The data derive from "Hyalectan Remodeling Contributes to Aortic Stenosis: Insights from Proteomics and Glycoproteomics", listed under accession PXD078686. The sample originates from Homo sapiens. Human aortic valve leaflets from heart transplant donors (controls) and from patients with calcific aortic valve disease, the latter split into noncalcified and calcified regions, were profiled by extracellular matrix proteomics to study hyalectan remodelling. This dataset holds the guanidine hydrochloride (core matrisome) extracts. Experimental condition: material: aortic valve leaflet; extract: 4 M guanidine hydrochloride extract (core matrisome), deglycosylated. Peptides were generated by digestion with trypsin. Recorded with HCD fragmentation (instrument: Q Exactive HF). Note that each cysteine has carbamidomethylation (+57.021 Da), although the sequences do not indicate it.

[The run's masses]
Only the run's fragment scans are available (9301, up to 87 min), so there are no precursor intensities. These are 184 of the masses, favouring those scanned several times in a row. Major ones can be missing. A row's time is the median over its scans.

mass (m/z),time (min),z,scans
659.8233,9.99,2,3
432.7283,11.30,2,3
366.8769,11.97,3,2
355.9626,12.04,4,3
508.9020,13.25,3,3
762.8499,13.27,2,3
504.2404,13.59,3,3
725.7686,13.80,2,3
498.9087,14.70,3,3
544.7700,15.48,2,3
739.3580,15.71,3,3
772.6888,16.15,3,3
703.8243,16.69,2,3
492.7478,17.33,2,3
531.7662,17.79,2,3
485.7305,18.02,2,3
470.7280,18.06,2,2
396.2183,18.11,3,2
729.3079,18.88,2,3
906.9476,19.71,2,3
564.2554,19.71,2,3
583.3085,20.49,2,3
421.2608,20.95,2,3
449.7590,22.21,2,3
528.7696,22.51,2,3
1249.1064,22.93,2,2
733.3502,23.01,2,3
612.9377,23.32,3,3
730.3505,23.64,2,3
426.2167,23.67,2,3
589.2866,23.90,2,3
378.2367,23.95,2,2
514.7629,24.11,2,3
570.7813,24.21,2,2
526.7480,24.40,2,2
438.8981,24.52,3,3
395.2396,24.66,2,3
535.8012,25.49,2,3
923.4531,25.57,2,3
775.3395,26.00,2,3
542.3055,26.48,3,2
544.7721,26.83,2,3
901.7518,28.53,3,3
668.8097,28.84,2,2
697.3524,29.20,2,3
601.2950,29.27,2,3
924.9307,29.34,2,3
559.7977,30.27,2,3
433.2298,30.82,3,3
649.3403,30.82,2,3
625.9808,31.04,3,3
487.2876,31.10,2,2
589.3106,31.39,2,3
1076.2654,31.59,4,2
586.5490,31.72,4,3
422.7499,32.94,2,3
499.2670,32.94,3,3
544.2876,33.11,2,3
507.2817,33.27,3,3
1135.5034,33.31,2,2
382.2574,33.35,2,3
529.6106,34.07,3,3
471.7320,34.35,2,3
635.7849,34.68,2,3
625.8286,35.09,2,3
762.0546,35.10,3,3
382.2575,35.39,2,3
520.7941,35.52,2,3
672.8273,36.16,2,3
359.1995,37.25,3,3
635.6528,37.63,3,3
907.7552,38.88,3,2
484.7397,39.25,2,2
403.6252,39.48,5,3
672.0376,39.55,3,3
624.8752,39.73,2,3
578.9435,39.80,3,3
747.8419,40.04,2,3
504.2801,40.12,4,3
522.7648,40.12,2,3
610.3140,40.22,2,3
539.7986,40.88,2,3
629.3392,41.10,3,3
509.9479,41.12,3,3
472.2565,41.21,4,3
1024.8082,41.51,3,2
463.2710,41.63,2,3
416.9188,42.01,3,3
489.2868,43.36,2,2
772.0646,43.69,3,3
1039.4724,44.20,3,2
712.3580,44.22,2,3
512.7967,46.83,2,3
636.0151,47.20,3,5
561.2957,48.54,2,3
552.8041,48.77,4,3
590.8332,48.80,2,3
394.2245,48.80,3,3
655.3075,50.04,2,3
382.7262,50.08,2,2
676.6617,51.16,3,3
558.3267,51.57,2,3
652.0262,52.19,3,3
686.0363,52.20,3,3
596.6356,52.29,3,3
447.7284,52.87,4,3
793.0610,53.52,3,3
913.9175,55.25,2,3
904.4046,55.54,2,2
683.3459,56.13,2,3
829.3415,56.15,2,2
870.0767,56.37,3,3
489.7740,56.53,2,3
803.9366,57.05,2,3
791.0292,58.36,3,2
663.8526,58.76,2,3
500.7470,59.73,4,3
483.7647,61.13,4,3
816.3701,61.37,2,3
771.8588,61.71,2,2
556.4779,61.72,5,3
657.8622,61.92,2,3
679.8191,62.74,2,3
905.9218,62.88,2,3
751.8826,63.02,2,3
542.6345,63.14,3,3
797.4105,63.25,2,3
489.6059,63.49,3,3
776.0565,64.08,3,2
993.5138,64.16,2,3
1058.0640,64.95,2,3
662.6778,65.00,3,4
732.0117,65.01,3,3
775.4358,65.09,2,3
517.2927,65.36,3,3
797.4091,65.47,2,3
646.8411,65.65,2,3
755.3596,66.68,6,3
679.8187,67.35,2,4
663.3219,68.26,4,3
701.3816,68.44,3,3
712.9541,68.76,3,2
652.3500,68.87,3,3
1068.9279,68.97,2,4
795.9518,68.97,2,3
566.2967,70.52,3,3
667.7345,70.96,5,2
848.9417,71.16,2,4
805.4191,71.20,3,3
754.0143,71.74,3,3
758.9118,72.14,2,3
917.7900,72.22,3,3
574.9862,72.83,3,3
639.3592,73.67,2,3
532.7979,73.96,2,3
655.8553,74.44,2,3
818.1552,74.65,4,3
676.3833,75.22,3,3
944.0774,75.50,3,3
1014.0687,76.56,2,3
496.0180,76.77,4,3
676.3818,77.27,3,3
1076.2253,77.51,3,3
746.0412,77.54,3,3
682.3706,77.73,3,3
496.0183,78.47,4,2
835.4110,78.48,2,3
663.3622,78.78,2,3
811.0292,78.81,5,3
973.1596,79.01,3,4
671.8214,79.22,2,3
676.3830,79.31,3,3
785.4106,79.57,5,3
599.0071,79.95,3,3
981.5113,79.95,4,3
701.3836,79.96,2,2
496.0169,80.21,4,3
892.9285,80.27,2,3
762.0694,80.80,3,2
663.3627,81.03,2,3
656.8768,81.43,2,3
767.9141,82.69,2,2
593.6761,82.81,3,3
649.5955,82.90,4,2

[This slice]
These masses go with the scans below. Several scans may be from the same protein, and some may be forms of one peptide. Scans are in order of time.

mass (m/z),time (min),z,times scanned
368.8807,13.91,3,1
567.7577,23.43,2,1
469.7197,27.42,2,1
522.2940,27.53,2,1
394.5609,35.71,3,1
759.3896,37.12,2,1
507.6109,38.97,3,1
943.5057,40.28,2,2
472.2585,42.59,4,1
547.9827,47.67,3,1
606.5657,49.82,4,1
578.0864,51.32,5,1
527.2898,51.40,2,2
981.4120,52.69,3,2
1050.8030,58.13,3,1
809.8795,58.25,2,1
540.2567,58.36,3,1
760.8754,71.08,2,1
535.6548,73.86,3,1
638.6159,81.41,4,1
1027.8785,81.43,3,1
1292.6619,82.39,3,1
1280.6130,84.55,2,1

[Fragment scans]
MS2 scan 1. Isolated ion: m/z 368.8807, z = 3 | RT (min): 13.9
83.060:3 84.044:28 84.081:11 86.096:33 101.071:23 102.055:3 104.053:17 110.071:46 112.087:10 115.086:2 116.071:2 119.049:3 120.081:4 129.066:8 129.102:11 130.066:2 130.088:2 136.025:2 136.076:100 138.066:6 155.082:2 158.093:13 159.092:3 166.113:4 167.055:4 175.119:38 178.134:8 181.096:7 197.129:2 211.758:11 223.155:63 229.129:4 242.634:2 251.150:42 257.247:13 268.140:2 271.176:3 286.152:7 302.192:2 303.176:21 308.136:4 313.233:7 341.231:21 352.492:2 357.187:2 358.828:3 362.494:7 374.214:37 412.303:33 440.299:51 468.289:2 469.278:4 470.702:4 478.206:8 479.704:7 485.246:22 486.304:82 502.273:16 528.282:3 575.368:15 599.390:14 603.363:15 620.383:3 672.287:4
Identified fragments: y1 +R at 175.119; y3 +GA at 303.176; y4 +A at 374.214; y5 +Q at 502.273; b3 +RLA at 341.231; b4 +V at 440.299; b5 +Y at 603.363; y1-NH3 at 158.093; y2-NH3 at 229.129; y3-NH3 at 286.152; y4-NH3 at 357.187; y5-NH3 at 485.246; a3 at 313.233; a4 at 412.303; a5 at 575.368; int. AG at 129.066; imm Q-NH3 at 84.044; imm L/I at 86.096; imm Q at 101.071; imm R-NH3 at 112.087; imm Y at 136.076
ID: RLAVYQAGAR (near certain, 99%)
Source protein: Apolipoprotein E (APOE, P02649)

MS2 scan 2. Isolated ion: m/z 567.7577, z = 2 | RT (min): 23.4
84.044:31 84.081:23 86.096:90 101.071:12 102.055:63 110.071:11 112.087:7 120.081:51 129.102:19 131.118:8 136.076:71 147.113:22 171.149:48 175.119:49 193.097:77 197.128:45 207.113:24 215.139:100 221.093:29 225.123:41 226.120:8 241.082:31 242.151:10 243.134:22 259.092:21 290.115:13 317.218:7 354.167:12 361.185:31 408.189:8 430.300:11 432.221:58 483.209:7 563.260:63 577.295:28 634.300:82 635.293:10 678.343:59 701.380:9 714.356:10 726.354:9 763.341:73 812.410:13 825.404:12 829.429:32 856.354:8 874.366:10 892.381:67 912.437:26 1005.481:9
Identified fragments: y1 +R at 175.119; y3 +GE at 361.185; y4 +A at 432.221; y5 +M at 563.260; y6 +A at 634.300; y7 +E at 763.341; y8 +E at 892.381; b2 +EL at 243.134; y8-H2O at 874.366; b2-H2O at 225.123; b3-H2O at 354.167; b4-H2O at 483.209; a1 at 102.055; a2 at 215.139; int. EE-H2O at 241.082; int. EE at 259.092; imm E-H2O at 84.044; imm L/I at 86.096; imm R-NH3 at 112.087
ID: ELEEAMAGER (near certain, 99%)
Source protein: Lamin-B2 (LMNB2, Q03252)

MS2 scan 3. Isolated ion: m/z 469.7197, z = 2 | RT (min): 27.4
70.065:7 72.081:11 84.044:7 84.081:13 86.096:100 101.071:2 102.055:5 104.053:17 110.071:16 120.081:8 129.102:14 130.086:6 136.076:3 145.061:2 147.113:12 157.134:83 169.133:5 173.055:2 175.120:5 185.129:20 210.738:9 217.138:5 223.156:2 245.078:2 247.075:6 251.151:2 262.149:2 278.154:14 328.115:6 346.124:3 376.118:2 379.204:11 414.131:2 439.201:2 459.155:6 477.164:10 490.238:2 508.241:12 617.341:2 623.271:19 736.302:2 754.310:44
Identified fragments: y1 +K at 147.113; y2 +M at 278.154; y3 +T at 379.204; y4 +E at 508.241; y5 +D at 623.271; y6 +M at 754.310; b2 +AL at 185.129; y1-H2O at 129.102; y1-NH3 at 130.086; y4-H2O at 490.238; y6-H2O at 736.302; a2 at 157.134; int. DE at 245.078; int. MD at 247.075; int. DET-H2O at 328.115; int. DET at 346.124; int. MDE at 376.118; int. MDET at 477.164; imm E-H2O at 84.044; imm K-NH3 at 84.081; imm L/I at 86.096; imm E at 102.055; imm M at 104.053
ID: ALMDETMK (near certain, 99%)
Source protein: Apolipoprotein E (APOE, P02649)

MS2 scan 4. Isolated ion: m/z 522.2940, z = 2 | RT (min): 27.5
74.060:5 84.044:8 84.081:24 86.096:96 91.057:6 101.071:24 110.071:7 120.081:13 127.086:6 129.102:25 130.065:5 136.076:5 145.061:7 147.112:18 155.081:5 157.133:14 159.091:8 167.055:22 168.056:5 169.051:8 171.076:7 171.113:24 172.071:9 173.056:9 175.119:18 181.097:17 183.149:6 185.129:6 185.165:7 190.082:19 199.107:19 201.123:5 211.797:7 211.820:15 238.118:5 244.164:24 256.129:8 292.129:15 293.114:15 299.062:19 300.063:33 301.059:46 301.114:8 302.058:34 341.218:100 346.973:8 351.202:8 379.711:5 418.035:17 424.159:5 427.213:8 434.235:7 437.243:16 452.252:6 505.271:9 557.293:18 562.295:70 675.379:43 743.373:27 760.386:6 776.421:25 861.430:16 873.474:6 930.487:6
Identified fragments: y1 +R at 175.119; y4 +GTT at 434.235; y5 +A at 505.271; y6 +G at 562.295; y7 +L at 675.379; y8 +T at 776.421; y9 +P at 873.474; y9++ at 437.243; y10 +G at 930.487; b2 +LG at 171.113; y8-H2O++ at 379.711; b4-H2O at 351.202; int. GPT-H2O at 238.118; int. GPT at 256.129; imm T at 74.060; imm L/I at 86.096
ID: LGPTLGAGTTR (near certain, 99%)
Source protein: Soluble scavenger receptor cysteine-rich domain-containing protein SSC5D (SSC5D, A1L4H1)

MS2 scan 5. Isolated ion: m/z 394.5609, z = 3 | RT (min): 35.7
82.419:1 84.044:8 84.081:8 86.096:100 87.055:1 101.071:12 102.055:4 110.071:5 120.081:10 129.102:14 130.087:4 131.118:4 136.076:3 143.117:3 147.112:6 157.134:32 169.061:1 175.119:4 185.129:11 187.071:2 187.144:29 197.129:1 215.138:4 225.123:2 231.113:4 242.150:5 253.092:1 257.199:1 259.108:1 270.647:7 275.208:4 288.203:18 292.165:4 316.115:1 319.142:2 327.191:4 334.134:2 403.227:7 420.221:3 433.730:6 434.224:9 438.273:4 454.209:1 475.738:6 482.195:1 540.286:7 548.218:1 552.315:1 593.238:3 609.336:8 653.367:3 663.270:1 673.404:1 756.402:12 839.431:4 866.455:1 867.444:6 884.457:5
Identified fragments: y1 +K at 147.112; y2 +K at 275.208; y3 +Y at 438.273; y4 +N at 552.315; y5 +G at 609.336; y6 +F at 756.402; y7 +Q at 884.457; b2 +LA at 185.129; y1-H2O at 129.102; y1-NH3 at 130.087; y2-H2O at 257.199; y7-NH3 at 867.444; y7-NH3++ at 434.224; a2 at 157.134; int. IQ at 242.150; int. YK at 292.165; int. FGN at 319.142; imm Q-NH3 at 84.044; imm K-NH3 at 84.081; imm L/I at 86.096; imm N at 87.055; imm Q at 101.071; imm F at 120.081; imm Y at 136.076
ID: LAIQFGNYKK (near certain, 99%)
Source protein: Biglycan (BGN, P21810)

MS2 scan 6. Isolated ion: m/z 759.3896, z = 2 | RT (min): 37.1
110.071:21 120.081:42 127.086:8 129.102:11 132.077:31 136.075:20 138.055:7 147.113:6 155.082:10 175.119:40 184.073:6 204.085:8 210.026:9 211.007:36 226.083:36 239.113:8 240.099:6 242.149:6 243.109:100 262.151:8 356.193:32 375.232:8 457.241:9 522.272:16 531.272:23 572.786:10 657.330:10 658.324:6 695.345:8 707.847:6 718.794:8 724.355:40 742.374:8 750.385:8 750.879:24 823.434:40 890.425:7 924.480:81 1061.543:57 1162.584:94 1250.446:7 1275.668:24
Identified fragments: y1 +R at 175.119; y7 at 823.434; y8 +T at 924.480; y9 +H at 1061.543; y9++ at 531.272; y10 +T at 1162.584; y11 +I at 1275.668; b2 +NQ at 243.109; b3 +I at 356.193; b4 +T at 457.241; b6 +HT at 695.345; y9-H2O++ at 522.272; y10-H2O++ at 572.786; b2-NH3 at 226.083; p-H2O++ at 750.385; p-NH3++ at 750.879; int. TH at 239.113; int. QI at 242.149; imm H at 110.071; imm F at 120.081
ID: NQITHTVSVFSER (near certain, 99%)
Source protein: Collagen alpha-6(VI) chain (COL6A6, A6NMZ7)

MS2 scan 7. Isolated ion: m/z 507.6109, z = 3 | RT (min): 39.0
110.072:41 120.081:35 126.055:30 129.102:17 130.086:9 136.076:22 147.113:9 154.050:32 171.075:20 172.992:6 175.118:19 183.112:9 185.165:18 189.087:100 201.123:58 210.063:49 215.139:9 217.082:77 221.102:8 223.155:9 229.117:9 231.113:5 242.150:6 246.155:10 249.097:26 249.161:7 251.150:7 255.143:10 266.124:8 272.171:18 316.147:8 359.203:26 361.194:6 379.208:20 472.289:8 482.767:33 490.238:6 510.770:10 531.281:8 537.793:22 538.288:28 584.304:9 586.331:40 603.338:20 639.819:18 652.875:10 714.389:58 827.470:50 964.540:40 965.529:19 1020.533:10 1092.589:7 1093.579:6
Identified fragments: y1 +R at 175.118; y2 +P at 272.171; y3 +S at 359.203; y4 +L at 472.289; y5 +N at 586.331; y6 +Q at 714.389; y7 +I at 827.470; y8 +H at 964.540; y8++ at 482.767; y9 +Q at 1092.589; y10++ +L at 603.338; y11++ +V at 652.875; b2 +SE at 217.082; b3 +V at 316.147; y2-NH3 at 255.143; y9-H2O++ at 537.793; y9-NH3++ at 538.288; a2 at 189.087; int. LS-H2O at 183.112; int. LS at 201.123; int. HI-CO at 223.155; int. EV at 229.117; int. LQ at 242.150; int. HI at 251.150; int. QH at 266.124; int. LQH at 379.208; imm H at 110.072
ID: SEVLQHIQNLSPR (near certain, 99%)
Source protein: Collagen alpha-6(VI) chain (COL6A6, A6NMZ7)

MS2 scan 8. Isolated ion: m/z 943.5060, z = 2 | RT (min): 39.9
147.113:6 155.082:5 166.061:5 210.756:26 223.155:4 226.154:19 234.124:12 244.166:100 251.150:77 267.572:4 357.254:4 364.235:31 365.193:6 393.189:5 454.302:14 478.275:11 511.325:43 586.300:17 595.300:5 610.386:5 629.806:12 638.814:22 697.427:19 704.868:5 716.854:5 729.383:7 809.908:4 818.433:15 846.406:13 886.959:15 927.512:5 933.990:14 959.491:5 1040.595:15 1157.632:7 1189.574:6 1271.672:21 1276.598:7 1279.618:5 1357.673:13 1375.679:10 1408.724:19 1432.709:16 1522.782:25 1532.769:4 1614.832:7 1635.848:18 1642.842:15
Identified fragments: y1 +K at 147.113; y2 +P at 244.166; y3 +L at 357.254; y4 +P at 454.302; y5 +G at 511.325; b11 at 1375.679; b12 +G at 1432.709; b12++ at 716.854; b14 +PL at 1642.842; y2-H2O at 226.154; b11-H2O at 1357.673
ID: RCRLTPLPHEDGPLPK (very likely, 90%)
Source protein: FRAS1-related extracellular matrix protein 3 (FREM3, P0C091)

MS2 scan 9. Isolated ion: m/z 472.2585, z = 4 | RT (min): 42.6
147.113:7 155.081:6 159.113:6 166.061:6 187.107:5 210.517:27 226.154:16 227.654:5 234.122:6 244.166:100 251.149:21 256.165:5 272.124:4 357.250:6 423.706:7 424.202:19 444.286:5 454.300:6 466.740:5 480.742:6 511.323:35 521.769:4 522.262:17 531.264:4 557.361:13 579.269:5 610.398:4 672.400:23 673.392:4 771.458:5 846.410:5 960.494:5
Same neutral mass as scan 8, at another charge, but 3 min later. Recurring here: that scan's y1, y2, y3, y4 and y5.
Identified fragments: y1 +K at 147.113; y2 +P at 244.166; y3 +L at 357.250; y4 +P at 454.300; y4++ at 227.654; y5 +G at 511.323; y5++ at 256.165; y2-H2O at 226.154; int. GP at 155.081
ID: RCRLTPLPHEDGPLPK (very likely, 90%)
Source protein: FRAS1-related extracellular matrix protein 3 (FREM3, P0C091)

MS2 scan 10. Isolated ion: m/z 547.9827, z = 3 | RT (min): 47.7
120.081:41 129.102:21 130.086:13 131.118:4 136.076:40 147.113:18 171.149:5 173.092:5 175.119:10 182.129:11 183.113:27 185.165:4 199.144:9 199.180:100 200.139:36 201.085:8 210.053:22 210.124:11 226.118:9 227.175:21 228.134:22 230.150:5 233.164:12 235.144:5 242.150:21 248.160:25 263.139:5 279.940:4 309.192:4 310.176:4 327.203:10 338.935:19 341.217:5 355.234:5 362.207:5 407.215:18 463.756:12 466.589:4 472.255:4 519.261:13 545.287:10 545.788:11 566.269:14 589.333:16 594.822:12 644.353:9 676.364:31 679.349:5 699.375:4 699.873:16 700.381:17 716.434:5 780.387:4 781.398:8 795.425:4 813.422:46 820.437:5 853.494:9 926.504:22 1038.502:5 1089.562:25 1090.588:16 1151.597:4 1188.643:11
Identified fragments: y1 +K at 147.113; y2 +T at 248.160; y5 +NNI at 589.333; y6 +S at 676.364; y7 +H at 813.422; y7++ at 407.215; y8 +L at 926.504; y8++ at 463.756; y9 +Y at 1089.562; y9++ at 545.287; y10 +V at 1188.643; y10++ at 594.822; y11++ +V at 644.353; b2 +LL at 227.175; b3 +Q at 355.234; b6 +VVY at 716.434; y1-H2O at 129.102; y1-NH3 at 130.086; y2-H2O at 230.150; y12-H2O++ at 699.375; y12-NH3++ at 699.873; a2 at 199.180; int. VV-CO at 171.149; int. VV at 199.144; int. QV-CO at 200.139; int. QV at 228.134; int. VY-CO at 235.144; int. LQ at 242.150; int. VY at 263.139; int. QVV at 327.203; int. LQV at 341.217; int. VVY at 362.207; imm Y at 136.076; y9++ isotope at 545.788; y12-NH3++ isotope at 700.381
ID: LLQVVYLHSNNITK (near certain, 99%)
Source protein: Biglycan (BGN, P21810)

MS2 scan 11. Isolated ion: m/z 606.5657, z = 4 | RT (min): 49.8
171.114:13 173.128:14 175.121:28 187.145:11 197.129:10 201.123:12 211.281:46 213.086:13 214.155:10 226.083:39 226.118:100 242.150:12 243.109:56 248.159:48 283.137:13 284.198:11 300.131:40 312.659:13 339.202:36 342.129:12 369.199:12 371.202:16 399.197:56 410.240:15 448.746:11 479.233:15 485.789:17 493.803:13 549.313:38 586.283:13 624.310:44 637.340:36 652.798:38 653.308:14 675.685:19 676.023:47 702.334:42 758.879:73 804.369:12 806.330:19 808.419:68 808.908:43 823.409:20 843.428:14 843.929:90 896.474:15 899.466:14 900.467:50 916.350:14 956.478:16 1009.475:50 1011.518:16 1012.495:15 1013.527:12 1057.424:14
Identified fragments: y2 +TK at 248.159; y16++ at 899.466; b2 +NQ at 243.109; b3 +G at 300.131; b4 +V at 399.197; b6 +PQ at 624.310; b8 +IA at 808.419; b2-NH3 at 226.083; a4 at 371.202; int. IAV at 284.198; int. PQI at 339.202; int. PQIA at 410.240
ID: NQGVPQIAVLVTHRDSEDN(deam)VTK selected as M+2 (likely, 75%)
Source protein: Collagen alpha-6(VI) chain (COL6A6, A6NMZ7), if the peptide is right

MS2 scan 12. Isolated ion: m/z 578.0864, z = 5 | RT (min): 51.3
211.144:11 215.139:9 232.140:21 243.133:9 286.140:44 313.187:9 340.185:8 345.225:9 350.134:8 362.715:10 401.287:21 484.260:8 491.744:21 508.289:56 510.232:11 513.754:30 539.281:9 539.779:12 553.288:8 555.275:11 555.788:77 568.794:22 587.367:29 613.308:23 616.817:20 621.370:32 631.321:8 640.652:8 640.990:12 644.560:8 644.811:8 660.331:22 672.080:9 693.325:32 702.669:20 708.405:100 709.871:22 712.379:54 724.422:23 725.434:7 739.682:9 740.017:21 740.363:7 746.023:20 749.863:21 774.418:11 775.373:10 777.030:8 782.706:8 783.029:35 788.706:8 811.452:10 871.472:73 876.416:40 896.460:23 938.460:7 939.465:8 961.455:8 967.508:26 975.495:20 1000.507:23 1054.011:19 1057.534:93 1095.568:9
Identified fragments: y3 +LIR at 401.287; y4 +W at 587.367; y5 +H at 724.422; y5++ at 362.715; y7 +GD at 896.460; y8 +A at 967.508; y8++ at 484.260; y9 +Q at 1095.568; y10++ +H at 616.817; y11++ +S at 660.331; y12++ +V at 709.871; y16+++ at 640.652; y18+++ +GE at 702.669; y20+++ +EE at 788.706; b3 +ALQ at 313.187; y9-H2O++ at 539.281; y9-NH3++ at 539.779; b14-H2O++ at 775.373; int. PLE at 340.185; y16+++ isotope at 640.990
ID: ALQPLEEGEDEEKVSHQAGDHWLIR (near certain, 99%)
Source protein: Major vault protein (MVP, Q14764)

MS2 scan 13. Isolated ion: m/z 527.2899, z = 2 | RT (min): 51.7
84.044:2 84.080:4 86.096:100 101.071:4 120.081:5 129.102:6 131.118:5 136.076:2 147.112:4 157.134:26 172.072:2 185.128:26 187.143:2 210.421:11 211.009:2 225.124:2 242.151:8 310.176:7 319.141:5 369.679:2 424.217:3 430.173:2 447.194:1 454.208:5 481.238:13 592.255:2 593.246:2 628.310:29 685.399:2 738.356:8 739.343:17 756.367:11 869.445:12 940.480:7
Relative to scan 5, the neutral mass is about 128.10 Da lighter. Shared peaks include scan 5's b2 and y1. Shifted by that mass: scan 5's y3 to 310.176 (y2 here), y4 to 424.217 (y3 here), y5 to 481.238 (y4 here), y6 to 628.310 (y5 here), y7 to 756.367 (y6 here).
Identified fragments: y1 +K at 147.112; y2 +Y at 310.176; y3 +N at 424.217; y4 +G at 481.238; y5 +F at 628.310; y6 +Q at 756.367; y7 +I at 869.445; y8 +A at 940.480; b2 +LA at 185.128; y1-H2O at 129.102; y6-NH3 at 739.343; a2 at 157.134; int. GN at 172.072; int. IQ at 242.151; int. FGN at 319.141; int. QFGN at 447.194; imm Q-NH3 at 84.044; imm K-NH3 at 84.080; imm L/I at 86.096; imm Q at 101.071; imm F at 120.081; imm Y at 136.076
ID: LAIQFGNYK (near certain, 99%)
Source protein: Biglycan (BGN, P21810)

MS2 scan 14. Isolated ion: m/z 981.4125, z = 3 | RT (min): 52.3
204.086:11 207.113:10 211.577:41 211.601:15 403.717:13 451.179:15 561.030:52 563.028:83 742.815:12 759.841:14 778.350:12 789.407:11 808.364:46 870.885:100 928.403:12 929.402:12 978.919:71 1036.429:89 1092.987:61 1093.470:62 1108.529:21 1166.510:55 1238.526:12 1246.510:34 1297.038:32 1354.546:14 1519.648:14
Identified fragments: y7++ at 403.717; y10 +ACA at 1108.529; y13++ +TCD at 742.815; y14++ +A at 778.350; y16++ +GQ at 870.885; y17++ +D at 928.403; y18++ +T at 978.919; y19++ +D at 1036.429; y20++ +L at 1092.987; y21++ +F at 1166.510; y22++ +C at 1246.510; y23++ +T at 1297.038; y24++ +D at 1354.546; b4 at 451.179; y7-NH3 at 789.407; a2 at 207.113
ID: FSDTCFLDTDGQATCDACAPGYTGRR (near certain, 99%)
Source protein: Basement membrane-specific heparan sulfate proteoglycan core protein (HSPG2, P98160)

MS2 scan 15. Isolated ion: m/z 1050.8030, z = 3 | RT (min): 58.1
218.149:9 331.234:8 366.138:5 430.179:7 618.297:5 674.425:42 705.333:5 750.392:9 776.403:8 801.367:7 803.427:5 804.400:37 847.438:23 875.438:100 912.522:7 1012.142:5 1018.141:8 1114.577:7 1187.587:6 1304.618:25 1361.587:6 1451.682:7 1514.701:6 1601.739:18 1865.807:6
Identified fragments: y4 at 618.297; y5 +S at 705.333; y6 +V at 804.400; y7 +A at 875.438
ID: VLDACSSEATHVVMEETSAEEAVSWQER (toss-up, 60%)
Source protein: DNA-directed DNA/RNA polymerase mu (POLM, Q9NP87), if the peptide is right

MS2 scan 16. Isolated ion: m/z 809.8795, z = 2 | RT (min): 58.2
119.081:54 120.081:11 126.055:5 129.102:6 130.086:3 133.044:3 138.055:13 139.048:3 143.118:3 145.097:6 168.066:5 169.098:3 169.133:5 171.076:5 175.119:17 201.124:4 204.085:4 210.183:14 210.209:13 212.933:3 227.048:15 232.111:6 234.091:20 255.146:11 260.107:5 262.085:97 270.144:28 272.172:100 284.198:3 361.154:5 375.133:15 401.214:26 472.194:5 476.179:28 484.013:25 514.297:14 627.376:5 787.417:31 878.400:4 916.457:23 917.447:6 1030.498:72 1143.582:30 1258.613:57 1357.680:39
Identified fragments: y1 +R at 175.119; y2 +P at 272.172; y3 +E at 401.214; y4 +L at 514.297; y5 +L at 627.376; y6 +C at 787.417; y7 +E at 916.457; y8 +N at 1030.498; y9 +I at 1143.582; y10 +D at 1258.613; y11 +V at 1357.680; b2 +TC at 262.085; b3 +V at 361.154; b4 +D at 476.179; y2-NH3 at 255.146; a2 at 234.091; int. CV-CO at 232.111; int. CV at 260.107; int. CVD at 375.133; imm C(cam) at 133.044
ID: TCVDINECLLEPR (near certain, 99%)
Source protein: Fibrillin-1 (FBN1, P35555)

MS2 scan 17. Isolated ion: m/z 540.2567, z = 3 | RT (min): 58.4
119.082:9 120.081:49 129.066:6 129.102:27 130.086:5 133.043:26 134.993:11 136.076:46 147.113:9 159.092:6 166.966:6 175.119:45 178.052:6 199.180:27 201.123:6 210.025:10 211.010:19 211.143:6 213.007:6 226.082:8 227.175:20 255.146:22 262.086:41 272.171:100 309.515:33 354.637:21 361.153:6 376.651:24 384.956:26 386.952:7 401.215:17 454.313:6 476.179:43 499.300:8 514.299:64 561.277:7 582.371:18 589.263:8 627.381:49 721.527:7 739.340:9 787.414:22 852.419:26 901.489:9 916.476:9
Same neutral mass as scan 16, at another charge and at about the same time. The peaks in common include scan 16's b3, b4, y1, y2, y3, y4, y5 and y6.
Identified fragments: y1 +R at 175.119; y2 +P at 272.171; y3 +E at 401.215; y4 +L at 514.299; y5 +L at 627.381; y6 +C at 787.414; b2 +TC at 262.086; b3 +V at 361.153; b4 +D at 476.179; b5 +I at 589.263; y2-NH3 at 255.146; int. LL-CO at 199.180; int. LL at 227.175; imm C(cam) at 133.043
ID: TCVDINECLLEPR (near certain, 99%)
Source protein: Fibrillin-1 (FBN1, P35555)

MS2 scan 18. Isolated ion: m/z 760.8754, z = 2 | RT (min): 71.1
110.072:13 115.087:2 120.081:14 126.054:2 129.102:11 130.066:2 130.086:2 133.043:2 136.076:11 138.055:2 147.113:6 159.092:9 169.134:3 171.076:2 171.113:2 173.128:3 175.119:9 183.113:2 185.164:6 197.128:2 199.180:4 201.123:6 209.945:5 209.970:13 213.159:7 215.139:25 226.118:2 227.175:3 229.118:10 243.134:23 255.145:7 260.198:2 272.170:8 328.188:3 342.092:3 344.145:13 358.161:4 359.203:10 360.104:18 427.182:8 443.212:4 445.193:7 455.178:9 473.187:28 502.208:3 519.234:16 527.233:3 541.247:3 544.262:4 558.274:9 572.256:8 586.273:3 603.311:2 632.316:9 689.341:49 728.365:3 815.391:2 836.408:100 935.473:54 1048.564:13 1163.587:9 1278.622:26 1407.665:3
Identified fragments: y1 +R at 175.119; y2 +P at 272.170; y3 +S at 359.203; y4 +C at 519.234; y5 +I at 632.316; y6 +G at 689.341; y7 +F at 836.408; y8 +V at 935.473; y9 +L at 1048.564; y10 +D at 1163.587; y11 +D at 1278.622; y12 +E at 1407.665; b2 +IE at 243.134; b3 +D at 358.161; b4 +D at 473.187; b5 +L at 586.273; y2-NH3 at 255.145; y4-NH3 at 502.208; b4-H2O at 455.178; a2 at 215.139; a4 at 445.193; a5 at 558.274; int. GI at 171.113; int. LV-CO at 185.164; int. DL-CO at 201.123; int. LV at 213.159; int. DL at 229.118; int. DLV at 328.188; int. EDD-H2O at 342.092; int. DDL at 344.145; int. EDD at 360.104; int. DDLV at 443.212; imm F at 120.081; imm C(cam) at 133.043
ID: IEDDLVFGICSPR (near certain, 99%)
Source protein: Collagen alpha-6(VI) chain (COL6A6, A6NMZ7)

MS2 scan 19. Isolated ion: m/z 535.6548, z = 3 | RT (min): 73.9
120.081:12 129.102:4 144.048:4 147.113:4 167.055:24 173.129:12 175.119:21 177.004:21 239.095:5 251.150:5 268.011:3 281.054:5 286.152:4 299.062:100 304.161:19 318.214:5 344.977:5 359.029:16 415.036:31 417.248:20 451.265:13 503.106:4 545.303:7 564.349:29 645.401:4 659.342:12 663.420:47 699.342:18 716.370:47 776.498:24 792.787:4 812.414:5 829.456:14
Identified fragments: y1 +R at 175.119; y2 +E at 304.161; y3 +I at 417.248; y4 +Q at 545.303; y5 +N at 659.342; y6 +G at 716.370; y7 +L at 829.456; b4 at 451.265; b5 +L at 564.349; b6 +V at 663.420; b7 +L at 776.498; y2-H2O at 286.152; y6-NH3 at 699.342; y7-NH3 at 812.414; b6-H2O at 645.401; a2 at 173.129; int. LH at 251.150
ID: SLLHLVLLGNQIER (near certain, 99%)
Source protein: Extracellular matrix protein 2 (ECM2, O94769)

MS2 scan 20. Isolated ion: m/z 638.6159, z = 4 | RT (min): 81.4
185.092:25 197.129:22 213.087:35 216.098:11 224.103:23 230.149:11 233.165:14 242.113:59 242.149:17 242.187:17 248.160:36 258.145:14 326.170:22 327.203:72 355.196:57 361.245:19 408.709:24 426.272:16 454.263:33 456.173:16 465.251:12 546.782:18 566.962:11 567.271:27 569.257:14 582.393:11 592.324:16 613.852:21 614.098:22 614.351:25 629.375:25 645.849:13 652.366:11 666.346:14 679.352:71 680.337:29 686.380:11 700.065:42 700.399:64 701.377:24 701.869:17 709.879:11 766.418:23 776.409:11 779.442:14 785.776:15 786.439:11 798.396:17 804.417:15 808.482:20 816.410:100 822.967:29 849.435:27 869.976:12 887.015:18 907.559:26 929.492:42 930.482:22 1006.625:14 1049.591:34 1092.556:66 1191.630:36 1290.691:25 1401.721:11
Identified fragments: y2 +TK at 248.160; y3 +I at 361.245; b2 +VP at 197.129; b5 +SGL at 454.263; b7 +PD at 666.346; y2-H2O at 230.149; a5 at 426.272
ID: VPSGLPDLKLLQVVYLHSNN(deam)ITK selected as M+2 (toss-up, 45%); or VPSGLPDLKLLQVVYLHSN(deam)NITK selected as M+2 (long shot, 15%); or VPSGLPDLKLLQ(deam)VVYLHSNNITK selected as M+2 (long shot, 5%)
Source protein: Biglycan (BGN, P21810), if the peptide is right

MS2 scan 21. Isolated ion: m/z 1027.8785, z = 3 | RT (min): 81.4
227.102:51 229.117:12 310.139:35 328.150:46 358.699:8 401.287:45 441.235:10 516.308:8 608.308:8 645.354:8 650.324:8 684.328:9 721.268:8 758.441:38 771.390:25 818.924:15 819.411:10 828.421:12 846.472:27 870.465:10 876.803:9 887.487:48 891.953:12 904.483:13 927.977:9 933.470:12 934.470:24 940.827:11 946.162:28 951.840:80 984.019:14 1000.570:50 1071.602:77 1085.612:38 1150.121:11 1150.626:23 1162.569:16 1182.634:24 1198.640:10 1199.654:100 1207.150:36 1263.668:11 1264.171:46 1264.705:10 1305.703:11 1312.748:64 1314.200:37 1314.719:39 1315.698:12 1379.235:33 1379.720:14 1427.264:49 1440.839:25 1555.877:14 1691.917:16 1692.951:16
Identified fragments: y3 +LLR at 401.287; y4 +D at 516.308; y5 +E at 645.354; y6 +L at 758.441; y7 +E at 887.487; y8 +I at 1000.570; y9 +A at 1071.602; y10 +Q at 1199.654; y11 +I at 1312.748; y12 +K at 1440.839; y14 +HN at 1691.917; y14++ at 846.472; y18++ at 1085.612; y19++ +E at 1150.121; y20++ +N at 1207.150; y21++ +L at 1263.668; y22++ +T at 1314.200; y24++ +PE at 1427.264; y24+++ at 951.840; b2 +DL at 229.117; b10 at 1162.569; y7-NH3 at 870.465; y10-NH3 at 1182.634; y20-NH3++ at 1198.640; y22-NH3++ at 1305.703; b16-NH3++ at 933.470; int. PE at 227.102; int. PET-H2O at 310.139; int. PET at 328.150; int. LPET at 441.235; y19++ isotope at 1150.626
ID: DLPETLNELHLDHNKIQAIELEDLLR (near certain, 99%)
Source protein: Biglycan (BGN, P21810)

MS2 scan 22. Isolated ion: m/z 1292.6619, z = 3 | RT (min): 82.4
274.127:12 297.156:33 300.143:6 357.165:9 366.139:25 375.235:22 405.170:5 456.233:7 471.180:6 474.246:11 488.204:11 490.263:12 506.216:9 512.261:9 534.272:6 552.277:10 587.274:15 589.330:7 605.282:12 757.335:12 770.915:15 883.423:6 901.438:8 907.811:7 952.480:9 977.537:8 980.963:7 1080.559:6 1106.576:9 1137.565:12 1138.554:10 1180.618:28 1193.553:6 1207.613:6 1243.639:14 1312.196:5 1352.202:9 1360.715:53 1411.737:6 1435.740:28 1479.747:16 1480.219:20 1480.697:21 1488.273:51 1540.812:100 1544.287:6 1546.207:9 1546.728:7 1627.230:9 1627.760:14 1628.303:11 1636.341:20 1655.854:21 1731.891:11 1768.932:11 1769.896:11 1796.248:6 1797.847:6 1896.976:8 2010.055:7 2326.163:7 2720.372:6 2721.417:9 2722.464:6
Identified fragments: y3 +LSR at 375.235; y4 +D at 490.263; y5 +V at 589.330; y8 +FQL at 977.537; y9 +E at 1106.576; y10 +H at 1243.639; y13 +PSL at 1540.812; y13++ at 770.915; y14 +D at 1655.854; y15 +I at 1768.932; y16 +Q at 1896.976; y17 +L at 2010.055; y20 +STQ at 2326.163; y23++ +PLS at 1312.196; y24 +P at 2720.372; y24++ at 1360.715; y27++ +PGT at 1488.273; y30++ +PAQ at 1636.341; y24-NH3++ at 1352.202; y27-NH3++ at 1479.747; int. PAQ at 297.156; int. PAQPGT at 552.277
ID: GVN(deam)VTMPAQPGTPPLSSTQLQIDPSLHEFQLVDLSR selected as M+2 (likely, 70%); or GVNVTMPAQPGTPPLSSTQLQIDPSLHEFQLVDLSR selected as M+3 (long shot, 15%)
The 1 Da shift has two readings: isotope or deamidation.
Source protein: Basement membrane-specific heparan sulfate proteoglycan core protein (HSPG2, P98160)

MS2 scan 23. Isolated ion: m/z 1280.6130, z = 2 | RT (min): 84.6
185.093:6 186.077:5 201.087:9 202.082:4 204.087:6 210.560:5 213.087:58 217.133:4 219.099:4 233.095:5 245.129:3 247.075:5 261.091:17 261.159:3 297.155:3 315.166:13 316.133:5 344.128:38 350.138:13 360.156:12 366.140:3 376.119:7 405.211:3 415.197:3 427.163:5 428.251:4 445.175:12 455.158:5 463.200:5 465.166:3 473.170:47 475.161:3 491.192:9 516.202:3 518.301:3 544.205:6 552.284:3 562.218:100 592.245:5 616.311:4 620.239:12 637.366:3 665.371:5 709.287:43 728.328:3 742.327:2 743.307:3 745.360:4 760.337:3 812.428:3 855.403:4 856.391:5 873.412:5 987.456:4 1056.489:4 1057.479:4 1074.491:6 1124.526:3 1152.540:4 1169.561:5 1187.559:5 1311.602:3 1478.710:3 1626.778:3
Identified fragments: y2 +EA at 219.099; y3 +M at 350.138; y4 +D at 465.166; y5 +P at 562.218; y6 +F at 709.287; b2 +NS at 202.082; b3 +L at 315.166; b4 +L at 428.251; b6 +GM at 616.311; b7 +E at 745.360; b9 +GA at 873.412; b10 +N at 987.456; b11 +S at 1074.491; b12 +I at 1187.559; b15 +FSG at 1478.710; y2-H2O at 201.087; y5-H2O at 544.205; b3-H2O at 297.155; b7-NH3 at 728.328; b9-H2O at 855.403; b9-NH3 at 856.391; b11-H2O at 1056.489; b12-H2O at 1169.561; int. PD-CO at 185.093; int. PD at 213.087; int. FP-CO at 217.133; int. ME-CO at 233.095; int. FP at 245.129; int. DM at 247.075; int. ME at 261.091; int. IF at 261.159; int. PDM at 344.128; int. FPD at 360.156; int. DME at 376.119; int. IFSG at 405.211; int. PDME at 473.170
ID: NSLLGMEGANSIFSGFLLFPDMEA (near certain, 99%)
Source protein: Complement C1q subcomponent subunit B (C1QB, P02746)

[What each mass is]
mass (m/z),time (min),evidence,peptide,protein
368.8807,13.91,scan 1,RLAVYQAGAR,APOE
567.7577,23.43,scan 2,ELEEAMAGER,LMNB2
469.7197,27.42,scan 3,ALMDETMK,APOE
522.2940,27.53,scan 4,LGPTLGAGTTR,SSC5D
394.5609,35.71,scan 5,LAIQFGNYKK,BGN
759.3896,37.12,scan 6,NQITHTVSVFSER,COL6A6
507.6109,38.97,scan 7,SEVLQHIQNLSPR,COL6A6
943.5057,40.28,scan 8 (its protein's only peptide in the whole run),RCRLTPLPHEDGPLPK,FREM3 (rests on one peptide)
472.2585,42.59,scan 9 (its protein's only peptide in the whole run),RCRLTPLPHEDGPLPK,FREM3 (rests on one peptide)
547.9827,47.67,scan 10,LLQVVYLHSNNITK,BGN
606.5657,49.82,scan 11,NQGVPQIAVLVTHRDSEDN(deam)VTK selected as M+2 (uncertain),"COL6A6, if the peptide is right"
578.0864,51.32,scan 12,ALQPLEEGEDEEKVSHQAGDHWLIR,MVP
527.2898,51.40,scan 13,LAIQFGNYK,BGN
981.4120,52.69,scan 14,FSDTCFLDTDGQATCDACAPGYTGRR,HSPG2
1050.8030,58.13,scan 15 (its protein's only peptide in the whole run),VLDACSSEATHVVMEETSAEEAVSWQER (uncertain),"POLM, if the peptide is right (rests on one peptide)"
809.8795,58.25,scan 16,TCVDINECLLEPR,FBN1
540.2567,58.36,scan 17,TCVDINECLLEPR,FBN1
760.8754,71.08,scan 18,IEDDLVFGICSPR,COL6A6
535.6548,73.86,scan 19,SLLHLVLLGNQIER,ECM2
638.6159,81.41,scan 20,VPSGLPDLKLLQVVYLHSNN(deam)ITK selected as M+2 (only a guess),"BGN, if the peptide is right"
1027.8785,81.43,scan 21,DLPETLNELHLDHNKIQAIELEDLLR,BGN
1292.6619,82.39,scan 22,GVN(deam)VTMPAQPGTPPLSSTQLQIDPSLHEFQLVDLSR selected as M+2 (uncertain),HSPG2
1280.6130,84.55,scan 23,NSLLGMEGANSIFSGFLLFPDMEA,C1QB

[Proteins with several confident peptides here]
- Scans 1 and 3: 2 peptides of Apolipoprotein E (APOE, P02649). These scans cover residues 80-87 and 176-185 of its 317 residues.
- Scans 5, 10, 13 and 21: 4 peptides of Biglycan (BGN, P21810). These scans cover residues 226-251, 301-314 and 359-368 of its 368 residues. Scan 20 may belong here too.
- Scans 6, 7 and 18: 3 peptides of Collagen alpha-6(VI) chain (COL6A6, A6NMZ7). These scans cover residues 290-302, 409-421 and 787-799 of its 2263 residues. Scan 11 may belong here too.
- Scans 14 and 22: 2 peptides of Basement membrane-specific heparan sulfate proteoglycan core protein (HSPG2, P98160). These scans cover residues 552-587 and 825-850 of its 4391 residues.